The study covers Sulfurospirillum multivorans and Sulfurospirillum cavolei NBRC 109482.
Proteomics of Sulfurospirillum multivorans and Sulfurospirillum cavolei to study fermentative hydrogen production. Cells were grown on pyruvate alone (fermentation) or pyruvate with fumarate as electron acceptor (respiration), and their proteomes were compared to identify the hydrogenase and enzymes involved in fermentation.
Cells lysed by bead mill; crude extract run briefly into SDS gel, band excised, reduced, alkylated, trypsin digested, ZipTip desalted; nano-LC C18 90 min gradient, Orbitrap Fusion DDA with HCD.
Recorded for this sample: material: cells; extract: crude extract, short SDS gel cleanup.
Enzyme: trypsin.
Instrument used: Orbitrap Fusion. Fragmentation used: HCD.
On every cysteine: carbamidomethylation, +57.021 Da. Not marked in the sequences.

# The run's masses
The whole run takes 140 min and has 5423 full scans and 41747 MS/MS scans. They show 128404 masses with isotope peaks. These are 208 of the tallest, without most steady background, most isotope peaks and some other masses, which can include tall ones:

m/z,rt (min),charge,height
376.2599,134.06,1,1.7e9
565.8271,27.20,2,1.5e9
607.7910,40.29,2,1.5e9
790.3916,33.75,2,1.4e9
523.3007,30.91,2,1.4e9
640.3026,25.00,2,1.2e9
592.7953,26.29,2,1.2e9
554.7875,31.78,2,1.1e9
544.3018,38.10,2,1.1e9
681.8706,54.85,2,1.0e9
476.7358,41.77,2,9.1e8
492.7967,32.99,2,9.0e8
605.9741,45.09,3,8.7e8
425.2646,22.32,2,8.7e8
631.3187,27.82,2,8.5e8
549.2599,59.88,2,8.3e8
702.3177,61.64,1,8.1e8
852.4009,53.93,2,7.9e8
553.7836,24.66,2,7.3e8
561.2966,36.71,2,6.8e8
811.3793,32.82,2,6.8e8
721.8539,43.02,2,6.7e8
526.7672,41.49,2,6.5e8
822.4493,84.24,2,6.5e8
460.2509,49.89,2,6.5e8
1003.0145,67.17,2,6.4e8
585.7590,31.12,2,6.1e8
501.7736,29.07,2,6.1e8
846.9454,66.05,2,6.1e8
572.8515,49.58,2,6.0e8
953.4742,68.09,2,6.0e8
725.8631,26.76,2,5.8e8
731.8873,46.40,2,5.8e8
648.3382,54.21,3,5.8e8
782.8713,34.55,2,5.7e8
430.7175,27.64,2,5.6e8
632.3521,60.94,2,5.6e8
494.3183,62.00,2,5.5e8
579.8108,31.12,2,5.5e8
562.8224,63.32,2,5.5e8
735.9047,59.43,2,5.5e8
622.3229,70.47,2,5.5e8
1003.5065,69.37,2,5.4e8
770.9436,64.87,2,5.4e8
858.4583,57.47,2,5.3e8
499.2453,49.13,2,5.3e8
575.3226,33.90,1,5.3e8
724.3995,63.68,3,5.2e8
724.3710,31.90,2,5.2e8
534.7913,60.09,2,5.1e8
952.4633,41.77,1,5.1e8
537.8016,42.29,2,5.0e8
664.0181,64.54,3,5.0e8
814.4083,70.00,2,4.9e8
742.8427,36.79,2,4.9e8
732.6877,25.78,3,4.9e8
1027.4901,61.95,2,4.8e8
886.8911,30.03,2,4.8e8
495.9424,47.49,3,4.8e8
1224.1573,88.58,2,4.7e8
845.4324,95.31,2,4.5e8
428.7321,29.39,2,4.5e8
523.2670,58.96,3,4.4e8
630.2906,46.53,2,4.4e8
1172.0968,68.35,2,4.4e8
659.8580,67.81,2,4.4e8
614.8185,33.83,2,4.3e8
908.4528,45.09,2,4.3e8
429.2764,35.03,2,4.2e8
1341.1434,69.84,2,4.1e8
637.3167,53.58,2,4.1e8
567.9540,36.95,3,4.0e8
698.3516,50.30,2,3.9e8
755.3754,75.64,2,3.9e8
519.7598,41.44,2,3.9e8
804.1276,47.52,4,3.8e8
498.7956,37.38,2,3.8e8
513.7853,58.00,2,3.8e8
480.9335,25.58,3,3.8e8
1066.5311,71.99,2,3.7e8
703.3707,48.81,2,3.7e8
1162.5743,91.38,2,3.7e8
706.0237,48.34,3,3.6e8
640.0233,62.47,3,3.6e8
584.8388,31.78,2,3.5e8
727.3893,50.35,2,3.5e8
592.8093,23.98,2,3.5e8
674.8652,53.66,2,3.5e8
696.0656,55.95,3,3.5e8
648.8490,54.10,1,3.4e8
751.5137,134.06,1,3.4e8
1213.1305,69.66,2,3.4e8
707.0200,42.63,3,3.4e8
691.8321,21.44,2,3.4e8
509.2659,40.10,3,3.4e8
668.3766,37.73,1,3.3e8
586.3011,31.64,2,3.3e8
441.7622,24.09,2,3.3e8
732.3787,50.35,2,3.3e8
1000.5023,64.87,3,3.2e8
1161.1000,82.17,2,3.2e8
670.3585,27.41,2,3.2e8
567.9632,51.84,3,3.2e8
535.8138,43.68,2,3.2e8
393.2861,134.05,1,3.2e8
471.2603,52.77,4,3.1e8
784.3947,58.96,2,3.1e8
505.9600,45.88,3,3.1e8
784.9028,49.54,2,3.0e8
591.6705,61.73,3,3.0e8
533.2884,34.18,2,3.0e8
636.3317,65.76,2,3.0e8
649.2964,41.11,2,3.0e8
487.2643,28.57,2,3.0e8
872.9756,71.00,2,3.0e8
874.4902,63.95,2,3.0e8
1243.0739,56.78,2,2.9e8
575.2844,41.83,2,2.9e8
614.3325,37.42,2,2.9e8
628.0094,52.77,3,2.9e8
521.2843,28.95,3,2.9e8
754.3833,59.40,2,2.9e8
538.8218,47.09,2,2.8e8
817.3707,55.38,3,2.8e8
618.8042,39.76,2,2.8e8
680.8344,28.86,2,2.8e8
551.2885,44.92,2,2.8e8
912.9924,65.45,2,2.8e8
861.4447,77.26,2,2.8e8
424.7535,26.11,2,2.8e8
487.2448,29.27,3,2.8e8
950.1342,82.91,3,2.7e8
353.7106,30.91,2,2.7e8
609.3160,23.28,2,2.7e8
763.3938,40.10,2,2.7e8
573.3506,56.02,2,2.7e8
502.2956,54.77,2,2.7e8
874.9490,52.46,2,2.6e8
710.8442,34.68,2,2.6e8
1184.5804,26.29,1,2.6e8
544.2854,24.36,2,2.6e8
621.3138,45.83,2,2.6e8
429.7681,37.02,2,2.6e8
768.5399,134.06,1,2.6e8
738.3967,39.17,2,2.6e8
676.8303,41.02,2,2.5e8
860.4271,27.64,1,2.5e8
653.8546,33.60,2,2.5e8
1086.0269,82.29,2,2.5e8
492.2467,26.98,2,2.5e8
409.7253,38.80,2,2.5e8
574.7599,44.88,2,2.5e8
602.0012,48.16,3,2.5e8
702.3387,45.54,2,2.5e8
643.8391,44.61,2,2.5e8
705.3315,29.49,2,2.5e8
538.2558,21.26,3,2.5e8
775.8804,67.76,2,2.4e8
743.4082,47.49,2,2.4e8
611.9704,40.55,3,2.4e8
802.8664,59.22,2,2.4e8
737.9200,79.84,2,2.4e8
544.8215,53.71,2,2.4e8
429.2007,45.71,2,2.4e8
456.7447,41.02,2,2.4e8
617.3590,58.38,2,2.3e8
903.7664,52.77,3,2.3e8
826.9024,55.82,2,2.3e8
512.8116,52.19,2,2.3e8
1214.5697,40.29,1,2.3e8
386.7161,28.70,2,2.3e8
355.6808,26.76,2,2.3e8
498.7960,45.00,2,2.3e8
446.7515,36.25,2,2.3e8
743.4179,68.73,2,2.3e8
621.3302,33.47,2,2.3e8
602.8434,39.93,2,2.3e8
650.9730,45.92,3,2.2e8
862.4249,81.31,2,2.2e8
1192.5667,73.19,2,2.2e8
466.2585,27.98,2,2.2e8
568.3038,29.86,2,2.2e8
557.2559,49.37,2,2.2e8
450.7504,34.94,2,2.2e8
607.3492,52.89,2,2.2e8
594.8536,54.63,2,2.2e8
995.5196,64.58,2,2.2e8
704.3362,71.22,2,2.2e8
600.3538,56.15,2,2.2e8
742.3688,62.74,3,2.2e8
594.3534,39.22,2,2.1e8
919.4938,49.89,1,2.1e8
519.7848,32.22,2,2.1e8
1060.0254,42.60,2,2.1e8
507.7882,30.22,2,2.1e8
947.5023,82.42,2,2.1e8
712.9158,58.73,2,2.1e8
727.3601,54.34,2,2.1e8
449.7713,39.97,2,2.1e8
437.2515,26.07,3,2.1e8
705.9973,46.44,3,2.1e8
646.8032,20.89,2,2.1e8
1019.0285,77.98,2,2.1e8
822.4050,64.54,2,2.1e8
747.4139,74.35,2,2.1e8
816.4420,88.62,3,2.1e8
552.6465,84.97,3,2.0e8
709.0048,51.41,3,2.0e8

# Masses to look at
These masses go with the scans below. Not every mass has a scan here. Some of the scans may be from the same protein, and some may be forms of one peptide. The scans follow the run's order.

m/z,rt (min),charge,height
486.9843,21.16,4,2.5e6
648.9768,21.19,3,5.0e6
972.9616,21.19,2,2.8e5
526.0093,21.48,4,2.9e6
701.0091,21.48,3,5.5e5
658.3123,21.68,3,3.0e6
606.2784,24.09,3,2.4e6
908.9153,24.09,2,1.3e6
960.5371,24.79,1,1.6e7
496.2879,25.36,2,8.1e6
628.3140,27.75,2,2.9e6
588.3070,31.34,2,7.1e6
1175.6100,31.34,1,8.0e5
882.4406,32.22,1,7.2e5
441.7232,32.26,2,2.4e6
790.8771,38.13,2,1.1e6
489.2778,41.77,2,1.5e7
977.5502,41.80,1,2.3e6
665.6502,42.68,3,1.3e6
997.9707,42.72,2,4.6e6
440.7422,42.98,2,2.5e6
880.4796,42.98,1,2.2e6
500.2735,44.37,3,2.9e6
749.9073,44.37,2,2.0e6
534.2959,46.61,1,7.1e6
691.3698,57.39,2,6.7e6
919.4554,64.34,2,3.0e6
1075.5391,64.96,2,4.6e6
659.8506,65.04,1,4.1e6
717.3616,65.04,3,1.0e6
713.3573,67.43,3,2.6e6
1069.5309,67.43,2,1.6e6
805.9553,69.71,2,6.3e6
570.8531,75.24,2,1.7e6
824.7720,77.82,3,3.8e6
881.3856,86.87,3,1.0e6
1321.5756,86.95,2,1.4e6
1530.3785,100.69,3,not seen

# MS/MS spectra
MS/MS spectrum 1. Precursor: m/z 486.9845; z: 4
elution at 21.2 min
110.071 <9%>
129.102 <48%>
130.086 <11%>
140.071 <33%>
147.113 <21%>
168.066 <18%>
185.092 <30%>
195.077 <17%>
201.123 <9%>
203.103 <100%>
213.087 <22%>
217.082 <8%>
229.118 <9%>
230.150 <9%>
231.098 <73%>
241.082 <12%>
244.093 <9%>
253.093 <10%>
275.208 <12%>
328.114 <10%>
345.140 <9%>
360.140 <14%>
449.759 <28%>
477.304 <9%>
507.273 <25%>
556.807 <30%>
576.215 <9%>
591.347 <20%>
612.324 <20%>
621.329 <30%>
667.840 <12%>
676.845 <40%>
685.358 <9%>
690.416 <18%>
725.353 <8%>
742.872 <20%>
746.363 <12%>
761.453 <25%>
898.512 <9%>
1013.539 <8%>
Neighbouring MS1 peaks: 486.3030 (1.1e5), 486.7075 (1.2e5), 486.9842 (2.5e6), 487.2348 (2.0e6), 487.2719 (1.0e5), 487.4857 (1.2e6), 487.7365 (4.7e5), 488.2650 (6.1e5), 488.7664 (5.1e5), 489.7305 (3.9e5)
Fragment ions:
y1	147.11
y2	275.21
y4	477.30
y5	591.35
y6	690.42
y7	761.45
y8	898.51
y8(2+)	449.76
y9	1013.54
y9(2+)	507.27
y10(2+)	556.81
y11(2+)	621.33
y12(2+)	685.36
y13(2+)	742.87
b2	231.10
b3	360.14
b5	576.22
y1-H2O	129.10
y1-NH3	130.09
y4-H2O(2+)	230.15
y11-H2O(2+)	612.32
y12-NH3(2+)	676.85
b2-H2O	213.09
a2	203.10
internal EV-CO	201.12
internal TD	217.08
internal EV	229.12
internal DQ	244.09
internal DH	253.09
internal TDQ	345.14
imm(H)	110.07
Suggested sequence: TEETDQEVDHAVNTTKK (99%)

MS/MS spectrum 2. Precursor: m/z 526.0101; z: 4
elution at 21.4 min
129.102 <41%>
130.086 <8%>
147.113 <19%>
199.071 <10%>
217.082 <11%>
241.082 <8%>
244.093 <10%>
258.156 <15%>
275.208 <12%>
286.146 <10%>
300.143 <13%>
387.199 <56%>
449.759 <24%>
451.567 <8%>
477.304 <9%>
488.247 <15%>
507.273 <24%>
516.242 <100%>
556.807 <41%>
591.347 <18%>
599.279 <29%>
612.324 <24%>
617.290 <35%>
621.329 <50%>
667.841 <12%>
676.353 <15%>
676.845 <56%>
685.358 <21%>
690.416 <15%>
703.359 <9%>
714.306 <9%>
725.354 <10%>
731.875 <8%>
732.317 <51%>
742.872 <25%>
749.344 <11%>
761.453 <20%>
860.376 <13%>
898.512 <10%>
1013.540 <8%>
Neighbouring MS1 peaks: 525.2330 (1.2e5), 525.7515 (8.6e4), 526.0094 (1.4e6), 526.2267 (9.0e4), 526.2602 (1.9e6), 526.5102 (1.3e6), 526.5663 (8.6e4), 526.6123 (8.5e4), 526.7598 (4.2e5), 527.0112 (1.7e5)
Relative to scan 1, the neutral mass is about 156.10 Da heavier. Shared peaks include that scan's y8, y8(2+), y9, y9(2+), y10(2+), y11(2+), y12(2+) and y13(2+). Moved by the same mass: that scan's b2 to 387.20 (b3 here), b3 to 516.24 (b4 here), b5 to 732.32 (b6 here).
Fragment ions:
y1	147.11
y2	275.21
y4	477.30
y5	591.35
y6	690.42
y7	761.45
y8	898.51
y8(2+)	449.76
y9	1013.54
y9(2+)	507.27
y10(2+)	556.81
y11(2+)	621.33
y12(2+)	685.36
y13(2+)	742.87
b2	258.16
b3	387.20
b4	516.24
b5	617.29
b6	732.32
b7	860.38
y1-H2O	129.10
y1-NH3	130.09
y11-H2O(2+)	612.32
y12-H2O(2+)	676.35
y12-NH3(2+)	676.85
b5-H2O	599.28
b5-H2O(2+)	300.14
b6-H2O	714.31
a4	488.25
internal TD-H2O	199.07
internal TD	217.08
internal DQ	244.09
Suggested sequence: RTEETDQEVDHAVNTTKK (99%)

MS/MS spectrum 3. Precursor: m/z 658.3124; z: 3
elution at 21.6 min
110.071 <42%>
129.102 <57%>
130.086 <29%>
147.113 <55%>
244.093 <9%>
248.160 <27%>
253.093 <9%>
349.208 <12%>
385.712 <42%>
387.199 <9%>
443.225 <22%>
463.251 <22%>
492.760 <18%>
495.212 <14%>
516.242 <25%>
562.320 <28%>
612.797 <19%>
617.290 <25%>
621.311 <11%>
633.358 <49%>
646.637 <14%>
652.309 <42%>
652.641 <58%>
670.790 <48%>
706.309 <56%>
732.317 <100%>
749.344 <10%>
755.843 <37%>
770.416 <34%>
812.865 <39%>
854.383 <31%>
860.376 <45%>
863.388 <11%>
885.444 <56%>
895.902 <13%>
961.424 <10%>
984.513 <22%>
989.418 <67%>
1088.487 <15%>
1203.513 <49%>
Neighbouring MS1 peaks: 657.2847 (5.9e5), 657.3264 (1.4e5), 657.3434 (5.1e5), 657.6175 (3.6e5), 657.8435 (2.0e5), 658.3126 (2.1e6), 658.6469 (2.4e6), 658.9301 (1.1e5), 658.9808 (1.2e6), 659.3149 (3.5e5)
Against scan 2, this peptide measures about 128.10 Da lighter. Shared peaks include that scan's b3, b4, b5, b6, b7 and y1. Shifted by that mass: that scan's y4 to 349.21 (y3 here), y5 to 463.25 (y4 here), y6 to 562.32 (y5 here), y7 to 633.36 (y6 here), y8 to 770.42 (y7 here).
Fragment ions:
y1	147.11
y2	248.16
y3	349.21
y4	463.25
y5	562.32
y6	633.36
y7	770.42
y7(2+)	385.71
y8	885.44
y8(2+)	443.23
y9	984.51
y9(2+)	492.76
y11(2+)	621.31
b3	387.20
b4	516.24
b5	617.29
b6	732.32
b7	860.38
b8	989.42
b8(2+)	495.21
b9	1088.49
b10	1203.51
b11(2+)	670.79
b12(2+)	706.31
b13(2+)	755.84
b14(2+)	812.87
b15(2+)	863.39
y1-H2O	129.10
y1-NH3	130.09
y11-NH3(2+)	612.80
b15-H2O(2+)	854.38
a8	961.42
precursor-H2O(3+)	652.31
precursor-NH3(3+)	652.64
internal DQ	244.09
internal DH	253.09
imm(H)	110.07
Suggested sequence: RTEETDQEVDHAVNTTK (99%)

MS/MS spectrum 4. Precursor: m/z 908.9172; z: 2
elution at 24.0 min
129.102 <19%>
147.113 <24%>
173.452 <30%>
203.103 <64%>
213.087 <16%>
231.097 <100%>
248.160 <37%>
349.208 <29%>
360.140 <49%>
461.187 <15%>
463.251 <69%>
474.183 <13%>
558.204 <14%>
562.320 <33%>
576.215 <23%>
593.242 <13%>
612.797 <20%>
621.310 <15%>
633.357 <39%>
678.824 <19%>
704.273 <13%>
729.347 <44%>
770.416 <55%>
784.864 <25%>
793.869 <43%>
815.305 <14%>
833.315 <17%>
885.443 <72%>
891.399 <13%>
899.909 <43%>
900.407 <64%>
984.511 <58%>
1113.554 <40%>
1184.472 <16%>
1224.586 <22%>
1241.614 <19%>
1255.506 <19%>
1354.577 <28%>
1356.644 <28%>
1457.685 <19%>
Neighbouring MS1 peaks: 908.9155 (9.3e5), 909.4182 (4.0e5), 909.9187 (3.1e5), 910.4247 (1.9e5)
Relative to scan 1, this peptide measures about 128.09 Da lighter. Recurring here: scan 1's b2, b3, b5 and y1. Shifted by that mass: that scan's y4 to 349.21 (y3 here), y5 to 463.25 (y4 here), y6 to 562.32 (y5 here), y7 to 633.36 (y6 here), y8 to 770.42 (y7 here).
Fragment ions:
y1	147.11
y2	248.16
y3	349.21
y4	463.25
y5	562.32
y6	633.36
y7	770.42
y8	885.44
y9	984.51
y10	1113.55
y11	1241.61
y11(2+)	621.31
y12	1356.64
y12(2+)	678.82
y13	1457.69
y13(2+)	729.35
y14(2+)	793.87
b2	231.10
b3	360.14
b4	461.19
b5	576.22
b6	704.27
b7	833.32
b10	1184.47
b11	1255.51
b12	1354.58
y1-H2O	129.10
y11-NH3	1224.59
y11-NH3(2+)	612.80
y14-H2O(2+)	784.86
b2-H2O	213.09
b5-H2O	558.20
b7-H2O	815.31
a2	203.10
precursor-H2O(2+)	899.91
precursor-NH3(2+)	900.41
internal ETDQ	474.18
Suggested sequence: TEETDQEVDHAVNTTK (99%)

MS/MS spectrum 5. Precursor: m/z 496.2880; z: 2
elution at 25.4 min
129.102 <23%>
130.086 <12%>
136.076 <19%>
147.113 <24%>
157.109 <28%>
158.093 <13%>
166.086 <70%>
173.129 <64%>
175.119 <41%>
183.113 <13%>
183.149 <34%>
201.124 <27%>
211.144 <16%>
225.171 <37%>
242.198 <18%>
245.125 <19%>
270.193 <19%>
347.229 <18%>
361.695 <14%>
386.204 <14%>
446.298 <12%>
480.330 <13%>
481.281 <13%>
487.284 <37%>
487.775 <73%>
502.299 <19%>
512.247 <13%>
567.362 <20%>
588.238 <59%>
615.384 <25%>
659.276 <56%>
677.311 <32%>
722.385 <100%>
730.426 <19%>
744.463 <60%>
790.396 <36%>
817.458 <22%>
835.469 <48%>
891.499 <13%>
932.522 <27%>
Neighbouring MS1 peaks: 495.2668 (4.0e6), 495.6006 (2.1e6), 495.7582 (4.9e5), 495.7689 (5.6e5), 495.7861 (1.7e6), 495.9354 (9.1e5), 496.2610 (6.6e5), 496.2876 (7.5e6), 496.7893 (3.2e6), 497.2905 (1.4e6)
Fragment ions:
y1	175.12
y4	512.25
y6	722.39
y6(2+)	361.70
y7	835.47
b2	270.19
b4	480.33
b5	567.36
b6	730.43
b7	817.46
y1-H2O	157.11
y1-NH3	158.09
y2-NH3	245.13
a2	242.20
precursor-H2O(2+)	487.28
precursor-NH3(2+)	487.78
imm(Y)	136.08
Suggested sequence: RIPISYSR (99%)

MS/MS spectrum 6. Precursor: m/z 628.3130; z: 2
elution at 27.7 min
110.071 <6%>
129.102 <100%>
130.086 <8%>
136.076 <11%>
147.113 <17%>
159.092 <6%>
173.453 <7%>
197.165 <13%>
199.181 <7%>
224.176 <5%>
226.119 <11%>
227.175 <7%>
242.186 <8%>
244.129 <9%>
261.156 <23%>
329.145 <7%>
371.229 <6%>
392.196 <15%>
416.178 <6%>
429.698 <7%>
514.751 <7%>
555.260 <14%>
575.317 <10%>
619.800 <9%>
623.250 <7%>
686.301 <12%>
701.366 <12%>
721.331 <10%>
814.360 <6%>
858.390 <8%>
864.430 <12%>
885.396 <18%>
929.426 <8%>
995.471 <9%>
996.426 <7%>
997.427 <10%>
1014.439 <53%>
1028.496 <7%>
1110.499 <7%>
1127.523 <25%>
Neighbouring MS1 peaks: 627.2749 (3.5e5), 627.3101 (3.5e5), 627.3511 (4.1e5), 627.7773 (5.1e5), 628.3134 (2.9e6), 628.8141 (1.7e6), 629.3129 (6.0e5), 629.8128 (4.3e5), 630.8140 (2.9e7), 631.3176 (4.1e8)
Fragment ions:
y1	147.11
y2	261.16
y3	392.20
y4	555.26
y5	686.30
y6	814.36
y7	885.40
y8	1014.44
y9	1127.52
b2	242.19
b3	371.23
b6	701.37
b7	864.43
b8	995.47
y1-H2O	129.10
y1-NH3	130.09
y2-NH3	244.13
y8-H2O	996.43
y9-NH3	1110.50
b2-H2O	224.18
precursor-NH3(2+)	619.80
internal EAQ	329.15
imm(Y)	136.08
Suggested sequence: KIEAQMYMNK (99%)

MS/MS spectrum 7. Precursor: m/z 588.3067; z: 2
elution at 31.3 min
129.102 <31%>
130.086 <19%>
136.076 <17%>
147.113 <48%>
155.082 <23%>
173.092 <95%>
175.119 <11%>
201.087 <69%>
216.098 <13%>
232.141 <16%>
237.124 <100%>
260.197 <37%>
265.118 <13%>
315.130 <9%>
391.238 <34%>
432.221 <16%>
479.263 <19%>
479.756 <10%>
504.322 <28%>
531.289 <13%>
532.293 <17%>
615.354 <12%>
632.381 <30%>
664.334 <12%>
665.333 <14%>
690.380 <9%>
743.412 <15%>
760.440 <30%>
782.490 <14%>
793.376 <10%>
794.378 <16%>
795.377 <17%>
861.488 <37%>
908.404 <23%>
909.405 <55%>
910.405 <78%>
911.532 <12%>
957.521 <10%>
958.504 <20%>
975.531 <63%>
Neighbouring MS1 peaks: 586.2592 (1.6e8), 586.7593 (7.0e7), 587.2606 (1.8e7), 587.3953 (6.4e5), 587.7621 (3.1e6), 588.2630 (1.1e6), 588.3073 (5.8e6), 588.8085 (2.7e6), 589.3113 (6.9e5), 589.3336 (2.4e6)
Fragment ions:
y1	147.11
y2	260.20
y3	391.24
y4	504.32
y5	632.38
y6	760.44
y7	861.49
y8	975.53
b2	201.09
b3	315.13
y1-H2O	129.10
y1-NH3	130.09
y5-NH3	615.35
y6-NH3	743.41
y8-H2O	957.52
y8-NH3	958.50
y8-H2O(2+)	479.26
y8-NH3(2+)	479.76
a2	173.09
internal NT	216.10
Suggested sequence: AENTQQLMLK (99%)

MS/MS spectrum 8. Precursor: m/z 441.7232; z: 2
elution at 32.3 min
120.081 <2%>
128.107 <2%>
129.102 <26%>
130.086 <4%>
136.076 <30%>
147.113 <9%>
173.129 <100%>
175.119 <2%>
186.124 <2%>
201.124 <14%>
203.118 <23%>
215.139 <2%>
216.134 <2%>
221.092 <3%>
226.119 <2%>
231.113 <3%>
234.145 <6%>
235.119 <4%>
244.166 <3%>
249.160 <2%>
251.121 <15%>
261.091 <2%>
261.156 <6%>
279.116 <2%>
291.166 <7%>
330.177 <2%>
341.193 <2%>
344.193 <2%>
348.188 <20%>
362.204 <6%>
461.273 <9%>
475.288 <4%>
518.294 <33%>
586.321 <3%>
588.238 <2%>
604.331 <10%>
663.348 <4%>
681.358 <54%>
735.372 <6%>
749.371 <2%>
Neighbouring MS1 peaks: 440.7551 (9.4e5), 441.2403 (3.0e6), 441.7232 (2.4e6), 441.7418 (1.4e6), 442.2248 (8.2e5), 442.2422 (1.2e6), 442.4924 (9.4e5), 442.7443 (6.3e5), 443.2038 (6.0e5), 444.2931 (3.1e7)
Fragment ions:
y1	147.11
y2	261.16
y3	362.20
y4	475.29
y5	604.33
y6	735.37
b2	279.12
y1-H2O	129.10
y1-NH3	130.09
y3-H2O	344.19
y5-H2O	586.32
a2	251.12
imm(F)	120.08
Suggested sequence: FMELTNK (99%)
Likely co-fragmented peptide: SLYGLGGSK (2+, m/z 441.24): b2 201.12, y2 234.15, y3 291.17, y4 348.19, y5 461.27, y6 518.29, y7 681.36

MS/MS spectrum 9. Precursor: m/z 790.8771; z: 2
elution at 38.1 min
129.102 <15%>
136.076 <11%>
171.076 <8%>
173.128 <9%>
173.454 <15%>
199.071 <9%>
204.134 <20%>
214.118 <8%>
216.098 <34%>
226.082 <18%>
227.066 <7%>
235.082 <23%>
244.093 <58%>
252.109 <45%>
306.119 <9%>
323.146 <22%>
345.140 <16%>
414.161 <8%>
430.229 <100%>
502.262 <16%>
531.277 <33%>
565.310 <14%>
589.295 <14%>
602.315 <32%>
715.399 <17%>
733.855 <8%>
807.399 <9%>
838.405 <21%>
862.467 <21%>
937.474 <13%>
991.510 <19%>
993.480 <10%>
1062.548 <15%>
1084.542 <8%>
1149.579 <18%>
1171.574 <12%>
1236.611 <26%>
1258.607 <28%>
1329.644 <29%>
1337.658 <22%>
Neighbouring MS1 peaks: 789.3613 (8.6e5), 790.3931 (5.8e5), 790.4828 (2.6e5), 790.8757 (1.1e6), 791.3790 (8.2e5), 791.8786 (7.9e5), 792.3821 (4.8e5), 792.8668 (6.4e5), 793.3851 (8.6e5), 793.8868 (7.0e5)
Fragment ions:
y2	204.13
y4	430.23
y5	531.28
y6	602.32
y7	715.40
y8	862.47
y9	991.51
y10	1062.55
y11	1149.58
y12	1236.61
y13	1337.66
y14(2+)	733.86
b2	244.09
b3	345.14
y1-H2O	129.10
b2-H2O	226.08
b2-NH3	227.07
b4-H2O	414.16
a2	216.10
Suggested sequence: NETSSAEFIATPEGK (99%)

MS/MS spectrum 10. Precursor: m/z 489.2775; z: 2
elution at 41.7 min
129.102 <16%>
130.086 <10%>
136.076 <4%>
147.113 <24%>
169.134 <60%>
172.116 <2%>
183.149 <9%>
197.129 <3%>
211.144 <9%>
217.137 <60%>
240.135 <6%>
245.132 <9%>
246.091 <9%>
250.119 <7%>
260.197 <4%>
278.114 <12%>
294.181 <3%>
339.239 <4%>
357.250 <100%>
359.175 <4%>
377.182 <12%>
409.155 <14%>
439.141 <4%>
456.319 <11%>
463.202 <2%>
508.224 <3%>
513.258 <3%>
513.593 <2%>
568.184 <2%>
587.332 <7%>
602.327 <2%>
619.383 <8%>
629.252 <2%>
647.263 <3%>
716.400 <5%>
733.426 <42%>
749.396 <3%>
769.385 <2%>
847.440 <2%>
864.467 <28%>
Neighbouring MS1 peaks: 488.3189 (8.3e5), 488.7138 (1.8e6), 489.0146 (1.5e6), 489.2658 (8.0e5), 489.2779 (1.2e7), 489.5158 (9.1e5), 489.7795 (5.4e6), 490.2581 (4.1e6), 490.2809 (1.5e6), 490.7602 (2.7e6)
Fragment ions:
y1	147.11
y2	260.20
y3	357.25
y4	456.32
y5	619.38
y6	733.43
y7	864.47
b2	245.13
b3	359.18
y1-H2O	129.10
y1-NH3	130.09
y3-H2O	339.24
y6-NH3	716.40
y7-NH3	847.44
a2	217.14
internal VP-CO	169.13
internal PI-CO	183.15
internal VP	197.13
internal PI	211.14
internal MN	246.09
internal NY-CO	250.12
internal NY	278.11
internal NYV	377.18
internal MNY	409.16
internal MNYV	508.22
imm(Y)	136.08
Suggested sequence: IMNYVPIK (99%)

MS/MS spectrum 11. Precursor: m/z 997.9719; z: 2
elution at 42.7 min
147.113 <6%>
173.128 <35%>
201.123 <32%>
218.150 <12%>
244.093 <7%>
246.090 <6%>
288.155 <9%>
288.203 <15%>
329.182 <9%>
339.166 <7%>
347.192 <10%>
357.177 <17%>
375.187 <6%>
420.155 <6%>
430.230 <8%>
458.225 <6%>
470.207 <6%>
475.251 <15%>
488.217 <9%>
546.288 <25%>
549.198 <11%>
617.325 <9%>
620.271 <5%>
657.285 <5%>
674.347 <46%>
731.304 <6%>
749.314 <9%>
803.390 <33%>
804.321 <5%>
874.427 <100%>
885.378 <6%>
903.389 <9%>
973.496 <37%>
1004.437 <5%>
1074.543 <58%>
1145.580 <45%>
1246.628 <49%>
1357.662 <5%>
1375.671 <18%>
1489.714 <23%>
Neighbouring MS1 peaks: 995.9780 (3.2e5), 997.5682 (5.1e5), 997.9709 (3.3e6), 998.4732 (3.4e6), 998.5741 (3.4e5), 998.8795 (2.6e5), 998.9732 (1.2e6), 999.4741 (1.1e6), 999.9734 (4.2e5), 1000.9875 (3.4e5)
Fragment ions:
y1	147.11
y2	218.15
y3	347.19
y4	475.25
y5	546.29
y6	617.33
y7	674.35
y8	803.39
y9	874.43
y10	973.50
y11	1074.54
y12	1145.58
y13	1246.63
y14	1375.67
y15	1489.71
b2	201.12
b3	288.16
b4	375.19
b6	620.27
b7	749.31
y3-H2O	329.18
y4-NH3	458.23
y14-H2O	1357.66
b4-H2O	357.18
b5-H2O	488.22
b7-H2O	731.30
b9-H2O	903.39
b10-H2O	1004.44
a2	173.13
internal NE	244.09
internal MN	246.09
internal SSMN	420.16
Suggested sequence: TVSSMNETATVAEGAAQEAK (99%)

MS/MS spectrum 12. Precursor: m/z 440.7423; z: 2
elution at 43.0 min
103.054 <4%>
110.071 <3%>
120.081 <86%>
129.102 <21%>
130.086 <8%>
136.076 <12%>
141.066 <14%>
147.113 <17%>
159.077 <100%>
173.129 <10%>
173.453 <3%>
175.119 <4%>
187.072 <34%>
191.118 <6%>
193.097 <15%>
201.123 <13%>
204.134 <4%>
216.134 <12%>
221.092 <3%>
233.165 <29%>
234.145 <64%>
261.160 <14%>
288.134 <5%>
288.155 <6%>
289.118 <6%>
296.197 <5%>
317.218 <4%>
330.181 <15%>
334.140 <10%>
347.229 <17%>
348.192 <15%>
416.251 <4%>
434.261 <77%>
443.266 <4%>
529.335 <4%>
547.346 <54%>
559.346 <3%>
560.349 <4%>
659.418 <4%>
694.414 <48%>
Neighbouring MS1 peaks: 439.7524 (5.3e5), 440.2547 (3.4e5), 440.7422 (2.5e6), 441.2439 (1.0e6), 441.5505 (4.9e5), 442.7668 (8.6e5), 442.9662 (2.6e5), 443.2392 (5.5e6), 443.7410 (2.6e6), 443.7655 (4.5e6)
Fragment ions:
y1	147.11
y2	234.15
y3	347.23
y4	434.26
y5	547.35
y6	694.41
b2	187.07
b3	334.14
y1-H2O	129.10
y1-NH3	130.09
y2-H2O	216.13
y4-H2O	416.25
y5-H2O	529.34
a2	159.08
internal IS-CO	173.13
internal IS	201.12
internal FI-CO	233.17
internal FI	261.16
internal SIS	288.16
internal FIS-H2O	330.18
internal FIS	348.19
imm(F)	120.08
Suggested sequence: DAFISISK (99%)

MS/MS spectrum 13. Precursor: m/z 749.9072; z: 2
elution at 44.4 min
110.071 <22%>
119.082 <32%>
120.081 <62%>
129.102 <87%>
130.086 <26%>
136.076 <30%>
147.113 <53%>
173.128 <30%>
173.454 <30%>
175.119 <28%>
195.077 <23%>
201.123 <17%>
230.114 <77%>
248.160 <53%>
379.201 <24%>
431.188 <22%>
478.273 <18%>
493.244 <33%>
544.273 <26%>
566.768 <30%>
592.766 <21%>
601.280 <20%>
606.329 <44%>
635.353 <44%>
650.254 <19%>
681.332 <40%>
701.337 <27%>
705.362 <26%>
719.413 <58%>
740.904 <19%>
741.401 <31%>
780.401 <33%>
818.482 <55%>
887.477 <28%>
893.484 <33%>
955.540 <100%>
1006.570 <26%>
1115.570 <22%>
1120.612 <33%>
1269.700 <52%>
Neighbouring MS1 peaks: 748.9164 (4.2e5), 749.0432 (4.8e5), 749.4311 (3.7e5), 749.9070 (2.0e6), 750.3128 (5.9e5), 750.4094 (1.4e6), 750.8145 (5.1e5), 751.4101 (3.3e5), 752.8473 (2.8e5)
Fragment ions:
y1	147.11
y2	248.16
y3	379.20
y4	493.24
y5	606.33
y6	719.41
y7	818.48
y8	955.54
y8(2+)	478.27
y11	1269.70
y11(2+)	635.35
b2	230.11
b4	431.19
b5	544.27
b6	681.33
b7	780.40
b8	893.48
b9	1006.57
b10	1120.61
y1-H2O	129.10
y1-NH3	130.09
precursor-H2O(2+)	740.90
imm(H)	110.07
precursor-H2O(2+) M+1	741.40
Suggested sequence: TQSNIHVILNMTK (99%)

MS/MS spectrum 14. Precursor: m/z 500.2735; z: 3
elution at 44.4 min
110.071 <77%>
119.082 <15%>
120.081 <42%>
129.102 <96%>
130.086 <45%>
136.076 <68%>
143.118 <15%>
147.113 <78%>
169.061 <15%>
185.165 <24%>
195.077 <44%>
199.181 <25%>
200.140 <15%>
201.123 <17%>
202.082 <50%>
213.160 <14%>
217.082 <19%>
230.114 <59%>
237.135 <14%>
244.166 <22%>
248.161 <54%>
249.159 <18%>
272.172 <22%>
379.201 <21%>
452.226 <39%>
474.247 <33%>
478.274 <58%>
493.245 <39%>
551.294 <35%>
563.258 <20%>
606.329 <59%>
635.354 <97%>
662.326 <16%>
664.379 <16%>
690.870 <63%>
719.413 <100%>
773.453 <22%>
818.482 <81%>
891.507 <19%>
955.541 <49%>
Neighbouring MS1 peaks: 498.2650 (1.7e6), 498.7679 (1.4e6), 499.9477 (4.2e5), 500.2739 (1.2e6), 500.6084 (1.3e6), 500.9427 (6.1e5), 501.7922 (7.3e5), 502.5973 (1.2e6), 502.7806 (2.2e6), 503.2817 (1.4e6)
Same neutral mass as scan 13, at another charge and at about the same time. The peaks in common include scan 13's y3, y4, y5, y6, y7, y8, y8(2+) and y11(2+).
Fragment ions:
y1	147.11
y2	248.16
y3	379.20
y4	493.25
y5	606.33
y6	719.41
y7	818.48
y8	955.54
y8(2+)	478.27
y11(2+)	635.35
b2	230.11
y1-H2O	129.10
y1-NH3	130.09
y12-NH3(2+)	690.87
internal VI-CO	185.17
internal SN	202.08
internal VI	213.16
internal HV	237.14
internal SNIH	452.23
imm(H)	110.07
Suggested sequence: TQSNIHVILNMTK (99%)

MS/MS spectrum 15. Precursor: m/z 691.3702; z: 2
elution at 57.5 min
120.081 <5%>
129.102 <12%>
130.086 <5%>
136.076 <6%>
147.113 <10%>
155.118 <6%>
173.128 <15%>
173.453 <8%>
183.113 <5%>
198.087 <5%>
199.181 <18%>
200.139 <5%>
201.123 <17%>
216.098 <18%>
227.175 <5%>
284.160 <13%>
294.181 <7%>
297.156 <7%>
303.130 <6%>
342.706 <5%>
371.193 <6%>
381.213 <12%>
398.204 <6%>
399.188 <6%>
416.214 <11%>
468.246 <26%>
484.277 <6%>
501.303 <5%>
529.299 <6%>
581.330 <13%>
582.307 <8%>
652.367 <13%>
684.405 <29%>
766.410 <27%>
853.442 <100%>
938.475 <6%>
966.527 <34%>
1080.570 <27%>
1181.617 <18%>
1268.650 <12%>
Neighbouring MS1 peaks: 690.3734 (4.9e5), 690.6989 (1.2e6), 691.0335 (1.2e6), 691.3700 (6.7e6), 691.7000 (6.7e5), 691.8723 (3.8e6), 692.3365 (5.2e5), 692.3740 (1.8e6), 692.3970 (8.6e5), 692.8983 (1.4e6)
Fragment ions:
y1	147.11
y2	294.18
y3	381.21
y4	468.25
y5	581.33
y6	652.37
y7	766.41
y8	853.44
y9	966.53
y10	1080.57
y11	1181.62
y12	1268.65
b2	201.12
b4	416.21
b5	529.30
y1-H2O	129.10
y1-NH3	130.09
y11-H2O(2+)	582.31
b2-H2O	183.11
b3-H2O	284.16
b4-H2O	398.20
b4-NH3	399.19
a2	173.13
a5	501.30
internal TN-H2O	198.09
internal TN	216.10
internal STN	303.13
imm(F)	120.08
Suggested sequence: LSTNLSNALSSFK (99%)

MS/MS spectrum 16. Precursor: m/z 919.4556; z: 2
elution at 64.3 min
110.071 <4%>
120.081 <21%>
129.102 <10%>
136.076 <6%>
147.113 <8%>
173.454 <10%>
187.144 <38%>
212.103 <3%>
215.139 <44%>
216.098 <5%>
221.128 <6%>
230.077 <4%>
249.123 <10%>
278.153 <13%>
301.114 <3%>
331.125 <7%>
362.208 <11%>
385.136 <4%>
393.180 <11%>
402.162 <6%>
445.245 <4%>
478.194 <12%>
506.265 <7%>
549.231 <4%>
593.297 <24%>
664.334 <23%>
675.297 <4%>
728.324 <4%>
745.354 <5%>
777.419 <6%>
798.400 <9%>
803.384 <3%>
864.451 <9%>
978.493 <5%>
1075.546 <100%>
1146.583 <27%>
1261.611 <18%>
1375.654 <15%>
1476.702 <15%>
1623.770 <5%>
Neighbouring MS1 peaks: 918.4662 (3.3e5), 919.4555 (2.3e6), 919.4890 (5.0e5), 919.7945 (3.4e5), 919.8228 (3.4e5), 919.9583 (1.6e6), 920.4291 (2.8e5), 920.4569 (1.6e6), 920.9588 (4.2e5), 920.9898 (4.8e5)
Fragment ions:
y1	147.11
y2	278.15
y3	393.18
y4	506.27
y5	593.30
y6	664.33
y7	777.42
y8	864.45
y9	978.49
y10	1075.55
y11	1146.58
y12	1261.61
y13	1375.65
y14	1476.70
y15	1623.77
b2	215.14
b3	362.21
y1-H2O	129.10
y15-H2O(2+)	803.38
b4-H2O	445.25
b6-NH3	675.30
b7-H2O	745.35
a2	187.14
internal PN	212.10
internal TN	216.10
internal FT-CO	221.13
internal ND	230.08
internal FT	249.12
internal NDA	301.11
internal TND	331.13
internal TNDA	402.16
internal FTND	478.19
imm(F)	120.08
Suggested sequence: TLFTNDAPNSLASLDMK (99%)

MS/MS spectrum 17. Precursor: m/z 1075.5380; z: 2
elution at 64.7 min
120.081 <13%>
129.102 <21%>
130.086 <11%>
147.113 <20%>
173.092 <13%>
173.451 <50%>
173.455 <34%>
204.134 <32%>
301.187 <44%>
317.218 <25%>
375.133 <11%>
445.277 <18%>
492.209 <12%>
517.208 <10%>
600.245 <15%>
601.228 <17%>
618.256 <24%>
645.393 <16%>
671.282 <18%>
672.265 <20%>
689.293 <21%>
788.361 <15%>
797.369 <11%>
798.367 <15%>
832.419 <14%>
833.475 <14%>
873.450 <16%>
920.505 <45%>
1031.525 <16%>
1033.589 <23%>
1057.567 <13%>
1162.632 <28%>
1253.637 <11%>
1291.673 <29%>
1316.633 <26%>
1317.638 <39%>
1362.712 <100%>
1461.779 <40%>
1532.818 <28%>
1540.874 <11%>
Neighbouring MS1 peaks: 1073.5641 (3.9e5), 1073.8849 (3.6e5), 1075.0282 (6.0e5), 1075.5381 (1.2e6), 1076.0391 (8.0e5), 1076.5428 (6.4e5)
Fragment ions:
y1	147.11
y2	204.13
y3	317.22
y4	445.28
y6	645.39
y8	833.48
y9	920.51
y10	1033.59
y11	1162.63
y12	1291.67
y13	1362.71
y14	1461.78
y15	1532.82
b2	173.09
b6	618.26
b7	689.29
b8	788.36
y1-H2O	129.10
y1-NH3	130.09
b6-H2O	600.25
b6-NH3	601.23
b7-H2O	671.28
b7-NH3	672.27
internal MEN	375.13
Suggested sequence: TAMENAAVAEELSSTSLQIGK (99%)

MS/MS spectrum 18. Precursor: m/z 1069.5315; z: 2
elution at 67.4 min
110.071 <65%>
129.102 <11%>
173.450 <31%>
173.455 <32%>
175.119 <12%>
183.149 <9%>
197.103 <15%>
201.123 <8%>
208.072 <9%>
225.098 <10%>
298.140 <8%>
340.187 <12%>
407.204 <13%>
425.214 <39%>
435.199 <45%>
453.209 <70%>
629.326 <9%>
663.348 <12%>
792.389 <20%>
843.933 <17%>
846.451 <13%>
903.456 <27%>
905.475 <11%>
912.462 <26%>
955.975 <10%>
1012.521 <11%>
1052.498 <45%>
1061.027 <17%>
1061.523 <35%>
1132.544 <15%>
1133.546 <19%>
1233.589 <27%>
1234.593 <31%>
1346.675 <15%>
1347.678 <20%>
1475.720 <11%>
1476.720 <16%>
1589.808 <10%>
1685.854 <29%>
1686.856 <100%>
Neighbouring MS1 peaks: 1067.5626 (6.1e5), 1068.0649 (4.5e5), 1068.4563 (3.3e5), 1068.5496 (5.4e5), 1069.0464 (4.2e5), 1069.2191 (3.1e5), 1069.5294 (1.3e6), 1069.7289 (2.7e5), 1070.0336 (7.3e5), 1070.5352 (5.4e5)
Fragment ions:
y1	175.12
y7	846.45
y10	1132.54
y11	1233.59
y12	1346.68
y13	1475.72
y15	1685.85
b4	453.21
b6	663.35
b7	792.39
b8	905.48
b3-H2O	298.14
b4-H2O	435.20
a2	201.12
a4	425.21
precursor-NH3(2+)	1061.03
internal SH-CO	197.10
internal SH	225.10
internal PIE	340.19
imm(H)	110.07
precursor-NH3(2+) M+1	1061.52
y10 M+1	1133.55
y11 M+1	1234.59
y12 M+1	1347.68
y13 M+1	1476.72
Suggested sequence: DLSHPIEITGNDEIANIMR (90%)

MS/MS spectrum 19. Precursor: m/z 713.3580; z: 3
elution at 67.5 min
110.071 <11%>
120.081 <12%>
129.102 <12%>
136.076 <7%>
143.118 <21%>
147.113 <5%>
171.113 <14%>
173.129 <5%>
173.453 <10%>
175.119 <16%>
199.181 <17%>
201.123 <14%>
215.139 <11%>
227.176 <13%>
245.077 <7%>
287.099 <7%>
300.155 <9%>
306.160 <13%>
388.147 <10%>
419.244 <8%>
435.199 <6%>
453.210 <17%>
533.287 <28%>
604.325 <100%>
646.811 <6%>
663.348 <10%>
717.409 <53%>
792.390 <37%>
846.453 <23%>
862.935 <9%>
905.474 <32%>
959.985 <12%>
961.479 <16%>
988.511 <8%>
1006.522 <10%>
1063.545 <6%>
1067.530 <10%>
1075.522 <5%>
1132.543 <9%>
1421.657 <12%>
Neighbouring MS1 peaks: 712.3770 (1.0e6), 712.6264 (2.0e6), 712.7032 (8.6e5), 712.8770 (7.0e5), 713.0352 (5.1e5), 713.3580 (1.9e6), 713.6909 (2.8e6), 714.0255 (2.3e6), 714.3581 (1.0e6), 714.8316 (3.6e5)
The same neutral mass as scan 18, in a different charge state and at about the same time. The peaks in common include that scan's b4, b6, b7, b8, y1, y7 and y10.
Fragment ions:
y1	175.12
y2	306.16
y3	419.24
y4	533.29
y5	604.33
y6	717.41
y7	846.45
y8	961.48
y9	1075.52
y10	1132.54
b4	453.21
b6	663.35
b7	792.39
b8	905.47
b9	1006.52
b10	1063.55
b12(2+)	646.81
b13	1421.66
b4-H2O	435.20
b9-H2O	988.51
a2	201.12
internal IT	215.14
internal DE	245.08
internal GND	287.10
internal TGND	388.15
imm(H)	110.07
Suggested sequence: DLSHPIEITGNDEIANIMR (99%)

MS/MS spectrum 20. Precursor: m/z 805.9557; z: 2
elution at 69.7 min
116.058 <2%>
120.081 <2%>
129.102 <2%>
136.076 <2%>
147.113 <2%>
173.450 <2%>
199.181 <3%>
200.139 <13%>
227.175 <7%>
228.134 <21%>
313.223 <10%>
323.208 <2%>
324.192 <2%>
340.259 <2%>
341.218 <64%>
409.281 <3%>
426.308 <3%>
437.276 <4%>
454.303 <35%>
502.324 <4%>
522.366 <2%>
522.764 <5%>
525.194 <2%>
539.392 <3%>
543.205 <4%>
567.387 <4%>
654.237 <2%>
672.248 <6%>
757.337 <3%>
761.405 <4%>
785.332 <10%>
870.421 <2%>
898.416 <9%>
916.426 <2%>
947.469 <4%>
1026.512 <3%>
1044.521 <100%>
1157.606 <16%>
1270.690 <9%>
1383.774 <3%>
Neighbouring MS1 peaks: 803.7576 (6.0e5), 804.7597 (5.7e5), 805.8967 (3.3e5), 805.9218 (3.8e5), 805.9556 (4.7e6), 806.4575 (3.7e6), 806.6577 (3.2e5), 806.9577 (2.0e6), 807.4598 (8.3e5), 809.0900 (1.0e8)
Fragment ions:
y1	147.11
y4	502.32
y7	761.41
y9	947.47
y10	1044.52
y10(2+)	522.76
y11	1157.61
y12	1270.69
y13	1383.77
b2	228.13
b3	341.22
b4	454.30
b5	567.39
y1-H2O	129.10
y10-H2O	1026.51
b3-H2O	323.21
b3-NH3	324.19
b4-NH3	437.28
a2	200.14
a3	313.22
a4	426.31
a5	539.39
internal LL-CO	199.18
internal LL	227.18
internal LLL	340.26
internal PGESGD	543.21
Suggested sequence: NLLLIPGESGDEILK (70%); alternatively NLILIPGESGDEILK (25%)
Leucine and isoleucine cannot be told apart here.

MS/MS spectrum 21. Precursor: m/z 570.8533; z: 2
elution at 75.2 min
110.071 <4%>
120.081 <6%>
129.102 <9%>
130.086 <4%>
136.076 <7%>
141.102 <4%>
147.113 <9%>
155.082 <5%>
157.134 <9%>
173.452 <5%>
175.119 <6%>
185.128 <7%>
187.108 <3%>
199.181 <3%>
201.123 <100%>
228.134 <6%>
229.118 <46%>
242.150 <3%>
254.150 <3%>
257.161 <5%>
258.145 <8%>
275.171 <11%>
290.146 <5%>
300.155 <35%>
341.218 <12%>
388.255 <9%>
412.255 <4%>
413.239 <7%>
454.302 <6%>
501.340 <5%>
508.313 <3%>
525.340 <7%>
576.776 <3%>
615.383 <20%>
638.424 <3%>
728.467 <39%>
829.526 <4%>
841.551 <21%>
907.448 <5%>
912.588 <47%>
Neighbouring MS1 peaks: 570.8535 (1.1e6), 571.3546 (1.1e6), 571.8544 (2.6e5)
Fragment ions:
y1	147.11
y2	275.17
y3	388.26
y4	501.34
y5	615.38
y6	728.47
y7	841.55
y8	912.59
b2	229.12
b3	300.16
b4	413.24
y1-H2O	129.10
y1-NH3	130.09
y2-H2O	257.16
y2-NH3	258.15
b5-H2O	508.31
a2	201.12
internal IA-CO	157.13
internal IA	185.13
internal LN	228.13
internal IQ	242.15
internal LLN	341.22
internal ALLN	412.26
internal LLNL	454.30
Suggested sequence: DIALLNLIQK (99%)

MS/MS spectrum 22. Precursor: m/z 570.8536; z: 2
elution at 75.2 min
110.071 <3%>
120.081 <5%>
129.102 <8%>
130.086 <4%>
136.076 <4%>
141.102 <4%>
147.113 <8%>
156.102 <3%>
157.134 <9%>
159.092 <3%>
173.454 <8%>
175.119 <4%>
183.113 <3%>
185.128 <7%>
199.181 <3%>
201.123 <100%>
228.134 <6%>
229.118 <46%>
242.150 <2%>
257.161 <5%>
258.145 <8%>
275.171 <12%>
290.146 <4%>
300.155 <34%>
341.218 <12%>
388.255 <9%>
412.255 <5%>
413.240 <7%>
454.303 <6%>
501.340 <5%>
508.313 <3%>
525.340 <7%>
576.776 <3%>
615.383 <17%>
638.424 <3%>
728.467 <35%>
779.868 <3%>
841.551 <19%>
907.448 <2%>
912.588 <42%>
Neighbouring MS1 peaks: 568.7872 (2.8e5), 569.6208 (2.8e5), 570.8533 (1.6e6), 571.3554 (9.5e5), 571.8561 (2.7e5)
Same precursor as scan 21 and at about the same time. Shared peaks include scan 21's y1, y2, y3, y4, y5, y6, y7 and y8.
Fragment ions:
y1	147.11
y2	275.17
y3	388.26
y4	501.34
y5	615.38
y6	728.47
y7	841.55
y8	912.59
b2	229.12
b3	300.16
b4	413.24
y1-H2O	129.10
y1-NH3	130.09
y2-H2O	257.16
y2-NH3	258.15
b5-H2O	508.31
a2	201.12
internal IA-CO	157.13
internal IA	185.13
internal LN	228.13
internal IQ	242.15
internal LLN	341.22
internal ALLN	412.26
internal LLNL	454.30
Suggested sequence: DIALLNLIQK (99%)

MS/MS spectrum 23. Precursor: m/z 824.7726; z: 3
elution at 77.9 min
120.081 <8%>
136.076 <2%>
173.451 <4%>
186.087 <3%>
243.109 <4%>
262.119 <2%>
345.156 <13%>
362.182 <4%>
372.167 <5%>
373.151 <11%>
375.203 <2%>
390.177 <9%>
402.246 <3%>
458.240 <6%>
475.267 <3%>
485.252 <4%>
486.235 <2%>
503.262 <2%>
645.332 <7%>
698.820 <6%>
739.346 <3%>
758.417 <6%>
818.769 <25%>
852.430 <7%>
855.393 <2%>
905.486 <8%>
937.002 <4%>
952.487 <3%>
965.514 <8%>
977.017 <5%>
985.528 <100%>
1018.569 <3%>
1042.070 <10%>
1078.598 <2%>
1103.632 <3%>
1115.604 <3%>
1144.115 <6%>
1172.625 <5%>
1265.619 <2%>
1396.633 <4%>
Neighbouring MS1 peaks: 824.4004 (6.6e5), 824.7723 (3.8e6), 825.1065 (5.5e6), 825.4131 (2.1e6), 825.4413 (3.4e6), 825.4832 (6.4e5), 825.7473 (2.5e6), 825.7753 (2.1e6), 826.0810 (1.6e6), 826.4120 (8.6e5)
Fragment ions:
y4	402.25
y6	645.33
y7	758.42
y8	905.49
y9	1018.57
y18(2+)	937.00
y19(2+)	985.53
y20(2+)	1042.07
y21(2+)	1115.60
y22(2+)	1144.12
y23(2+)	1172.63
b2	186.09
b3	243.11
b4	390.18
b5	503.26
y19-NH3(2+)	977.02
b4-H2O	372.17
b4-NH3	373.15
b5-H2O	485.25
b5-NH3	486.24
b13-NH3	1265.62
a4	362.18
a5	475.27
precursor-H2O(3+)	818.77
internal GGF	262.12
internal FLN	375.20
imm(F)	120.08
Suggested sequence: QGGFIPGVRPGESTALFLNEVAGR (90%)

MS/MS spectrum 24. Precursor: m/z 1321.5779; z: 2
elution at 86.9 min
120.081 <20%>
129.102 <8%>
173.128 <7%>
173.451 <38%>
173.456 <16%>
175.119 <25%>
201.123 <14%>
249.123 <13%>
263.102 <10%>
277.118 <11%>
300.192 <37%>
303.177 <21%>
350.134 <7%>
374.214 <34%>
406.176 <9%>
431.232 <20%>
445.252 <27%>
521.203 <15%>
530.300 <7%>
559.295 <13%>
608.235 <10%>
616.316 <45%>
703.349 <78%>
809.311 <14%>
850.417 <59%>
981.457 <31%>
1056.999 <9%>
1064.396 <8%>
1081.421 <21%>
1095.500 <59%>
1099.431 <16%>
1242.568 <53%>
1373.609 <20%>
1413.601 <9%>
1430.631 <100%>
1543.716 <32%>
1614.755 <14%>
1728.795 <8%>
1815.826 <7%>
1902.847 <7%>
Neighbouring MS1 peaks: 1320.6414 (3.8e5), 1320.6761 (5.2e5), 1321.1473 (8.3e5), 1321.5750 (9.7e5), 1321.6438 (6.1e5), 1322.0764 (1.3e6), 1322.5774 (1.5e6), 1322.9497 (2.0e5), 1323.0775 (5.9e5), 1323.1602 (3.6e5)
Fragment ions:
y1	175.12
y2	303.18
y3	374.21
y4	445.25
y5	559.30
y6	616.32
y7	703.35
y8	850.42
y9	981.46
y10	1095.50
y11	1242.57
y12	1373.61
y13	1430.63
y14	1543.72
y15	1614.76
y16	1728.80
y17	1815.83
y18	1902.85
b2	277.12
b10	1099.43
y13-NH3	1413.60
b3-H2O	406.18
b4-H2O	521.20
b5-H2O	608.24
b7-H2O	809.31
b10-H2O	1081.42
a2	249.12
internal FD	263.10
internal FDS	350.13
imm(F)	120.08
Suggested sequence: EFFDSNSSNALGMFNMFSGNAAQR (99%)

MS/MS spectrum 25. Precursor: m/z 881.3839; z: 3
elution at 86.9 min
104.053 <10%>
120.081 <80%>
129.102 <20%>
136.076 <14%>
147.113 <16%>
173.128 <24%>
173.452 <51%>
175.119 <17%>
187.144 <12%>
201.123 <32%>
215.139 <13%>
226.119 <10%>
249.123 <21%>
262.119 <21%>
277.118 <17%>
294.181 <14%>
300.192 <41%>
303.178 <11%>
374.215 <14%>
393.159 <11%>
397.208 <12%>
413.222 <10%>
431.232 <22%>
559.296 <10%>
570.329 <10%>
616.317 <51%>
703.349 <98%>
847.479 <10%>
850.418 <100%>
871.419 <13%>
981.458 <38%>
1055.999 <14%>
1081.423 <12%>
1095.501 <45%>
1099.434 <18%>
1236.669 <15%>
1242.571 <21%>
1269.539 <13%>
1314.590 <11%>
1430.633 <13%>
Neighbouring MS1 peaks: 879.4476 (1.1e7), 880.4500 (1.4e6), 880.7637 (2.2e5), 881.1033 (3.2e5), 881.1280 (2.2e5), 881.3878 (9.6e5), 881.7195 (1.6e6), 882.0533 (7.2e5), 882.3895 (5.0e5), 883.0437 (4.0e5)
Same neutral mass as scan 24, at another charge and at about the same time. Recurring here: that scan's y5, y6, y7, y8, y9, y10, y11 and y13.
Fragment ions:
y1	175.12
y2	303.18
y3	374.22
y5	559.30
y6	616.32
y7	703.35
y8	850.42
y9	981.46
y10	1095.50
y11	1242.57
y13	1430.63
b2	277.12
b10	1099.43
b12	1269.54
b10-H2O	1081.42
a2	249.12
internal FN	262.12
internal MFN	393.16
imm(M)	104.05
imm(F)	120.08
Suggested sequence: EFFDSNSSNALGMFNMFSGNAAQR (99%)

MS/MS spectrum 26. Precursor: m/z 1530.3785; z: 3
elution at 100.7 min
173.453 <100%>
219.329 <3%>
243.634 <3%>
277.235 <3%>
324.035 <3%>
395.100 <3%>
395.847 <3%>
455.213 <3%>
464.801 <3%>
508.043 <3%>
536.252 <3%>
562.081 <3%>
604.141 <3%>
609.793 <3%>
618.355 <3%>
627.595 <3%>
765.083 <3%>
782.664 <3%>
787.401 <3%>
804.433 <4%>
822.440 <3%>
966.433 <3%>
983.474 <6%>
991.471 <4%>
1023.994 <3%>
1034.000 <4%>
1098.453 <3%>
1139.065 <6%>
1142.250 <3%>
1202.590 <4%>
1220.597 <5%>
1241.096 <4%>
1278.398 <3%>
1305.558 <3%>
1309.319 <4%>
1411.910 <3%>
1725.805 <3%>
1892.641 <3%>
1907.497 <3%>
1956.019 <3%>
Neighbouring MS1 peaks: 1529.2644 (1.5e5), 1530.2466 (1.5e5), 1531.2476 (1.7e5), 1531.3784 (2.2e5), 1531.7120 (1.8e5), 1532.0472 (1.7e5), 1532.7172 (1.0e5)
Fragment ions: none
Suggested sequence: unknown

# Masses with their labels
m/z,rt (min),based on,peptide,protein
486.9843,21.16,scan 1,TEETDQEVDHAVNTTKK,Methyl-accepting chemotaxis protein (A0AA86AN02)
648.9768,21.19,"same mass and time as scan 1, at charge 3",TEETDQEVDHAVNTTKK,Methyl-accepting chemotaxis protein (A0AA86AN02)
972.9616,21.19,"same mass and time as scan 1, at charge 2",TEETDQEVDHAVNTTKK,Methyl-accepting chemotaxis protein (A0AA86AN02)
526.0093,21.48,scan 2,RTEETDQEVDHAVNTTKK,Methyl-accepting chemotaxis protein (A0AA86AN02)
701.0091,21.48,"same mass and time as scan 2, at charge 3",RTEETDQEVDHAVNTTKK,Methyl-accepting chemotaxis protein (A0AA86AN02)
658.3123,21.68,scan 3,RTEETDQEVDHAVNTTK,Methyl-accepting chemotaxis protein (A0AA86AN02)
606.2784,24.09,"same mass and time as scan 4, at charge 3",TEETDQEVDHAVNTTK,Methyl-accepting chemotaxis protein (A0AA86AN02)
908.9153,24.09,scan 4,TEETDQEVDHAVNTTK,Methyl-accepting chemotaxis protein (A0AA86AN02)
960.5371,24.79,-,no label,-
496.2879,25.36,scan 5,RIPISYSR,secY
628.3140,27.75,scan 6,KIEAQMYMNK,secY
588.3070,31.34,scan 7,AENTQQLMLK,Methyl-accepting chemotaxis protein (A0AA86AN02)
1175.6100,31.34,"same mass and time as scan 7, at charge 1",AENTQQLMLK,Methyl-accepting chemotaxis protein (A0AA86AN02)
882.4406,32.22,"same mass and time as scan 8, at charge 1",FMELTNK,Methyl-accepting chemotaxis protein (A0AA86AN02)
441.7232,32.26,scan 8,FMELTNK,Methyl-accepting chemotaxis protein (A0AA86AN02)
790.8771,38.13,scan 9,NETSSAEFIATPEGK,Methyl-accepting chemotaxis protein (A0AA86AN02)
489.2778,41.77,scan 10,IMNYVPIK,secY
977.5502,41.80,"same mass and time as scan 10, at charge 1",IMNYVPIK,secY
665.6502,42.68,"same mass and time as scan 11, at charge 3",TVSSMNETATVAEGAAQEAK,Methyl-accepting chemotaxis protein (A0AA86AN02)
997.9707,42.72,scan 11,TVSSMNETATVAEGAAQEAK,Methyl-accepting chemotaxis protein (A0AA86AN02)
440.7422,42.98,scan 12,DAFISISK,Methyl-accepting chemotaxis protein (A0AA86AN02)
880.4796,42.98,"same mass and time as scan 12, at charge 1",DAFISISK,Methyl-accepting chemotaxis protein (A0AA86AN02)
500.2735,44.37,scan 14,TQSNIHVILNMTK,fleN
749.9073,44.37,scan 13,TQSNIHVILNMTK,fleN
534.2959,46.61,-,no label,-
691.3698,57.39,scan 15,LSTNLSNALSSFK,Methyl-accepting chemotaxis protein (A0AA86AN02)
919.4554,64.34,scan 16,TLFTNDAPNSLASLDMK,fleN
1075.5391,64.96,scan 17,TAMENAAVAEELSSTSLQIGK,Methyl-accepting chemotaxis protein (A0AA86AN02)
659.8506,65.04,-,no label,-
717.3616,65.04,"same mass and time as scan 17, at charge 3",TAMENAAVAEELSSTSLQIGK,Methyl-accepting chemotaxis protein (A0AA86AN02)
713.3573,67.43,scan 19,DLSHPIEITGNDEIANIMR,Methyl-accepting chemotaxis protein (A0AA86AN02)
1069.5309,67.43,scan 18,DLSHPIEITGNDEIANIMR,Methyl-accepting chemotaxis protein (A0AA86AN02)
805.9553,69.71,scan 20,NLLLIPGESGDEILK (I or L uncertain),fleN
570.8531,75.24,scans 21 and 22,DIALLNLIQK,Methyl-accepting chemotaxis protein (A0AA86AN02)
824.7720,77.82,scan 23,QGGFIPGVRPGESTALFLNEVAGR,secY
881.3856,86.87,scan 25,EFFDSNSSNALGMFNMFSGNAAQR,secY
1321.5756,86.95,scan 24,EFFDSNSSNALGMFNMFSGNAAQR,secY
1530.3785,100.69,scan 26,no label,-

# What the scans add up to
- Scans 1, 2, 3, 4, 7, 8, 9, 11, 12, 15, 17, 18, 19, 21 and 22: 13 peptides of Methyl-accepting chemotaxis protein (SMUL_2594, A0AA86AN02). These scans cover residues 96-105, 126-140, 142-148, 151-158, 223-241, 260-298, 450-479 and 519-531 of its 534 residues.
- Scans 5, 6, 10, 23, 24 and 25: 5 peptides of Protein translocase subunit SecY (secY, A0A2D3WE80). These scans cover residues 37-60, 230-237, 248-255, 332-355 and 402-411 of its 420 residues.
- Scans 13, 14, 16 and 20: 3 peptides of Flagellar synthesis regulator FleN (fleN, A0AA86AJ70). These scans cover residues 99-113, 182-194 and 240-256 of its 290 residues.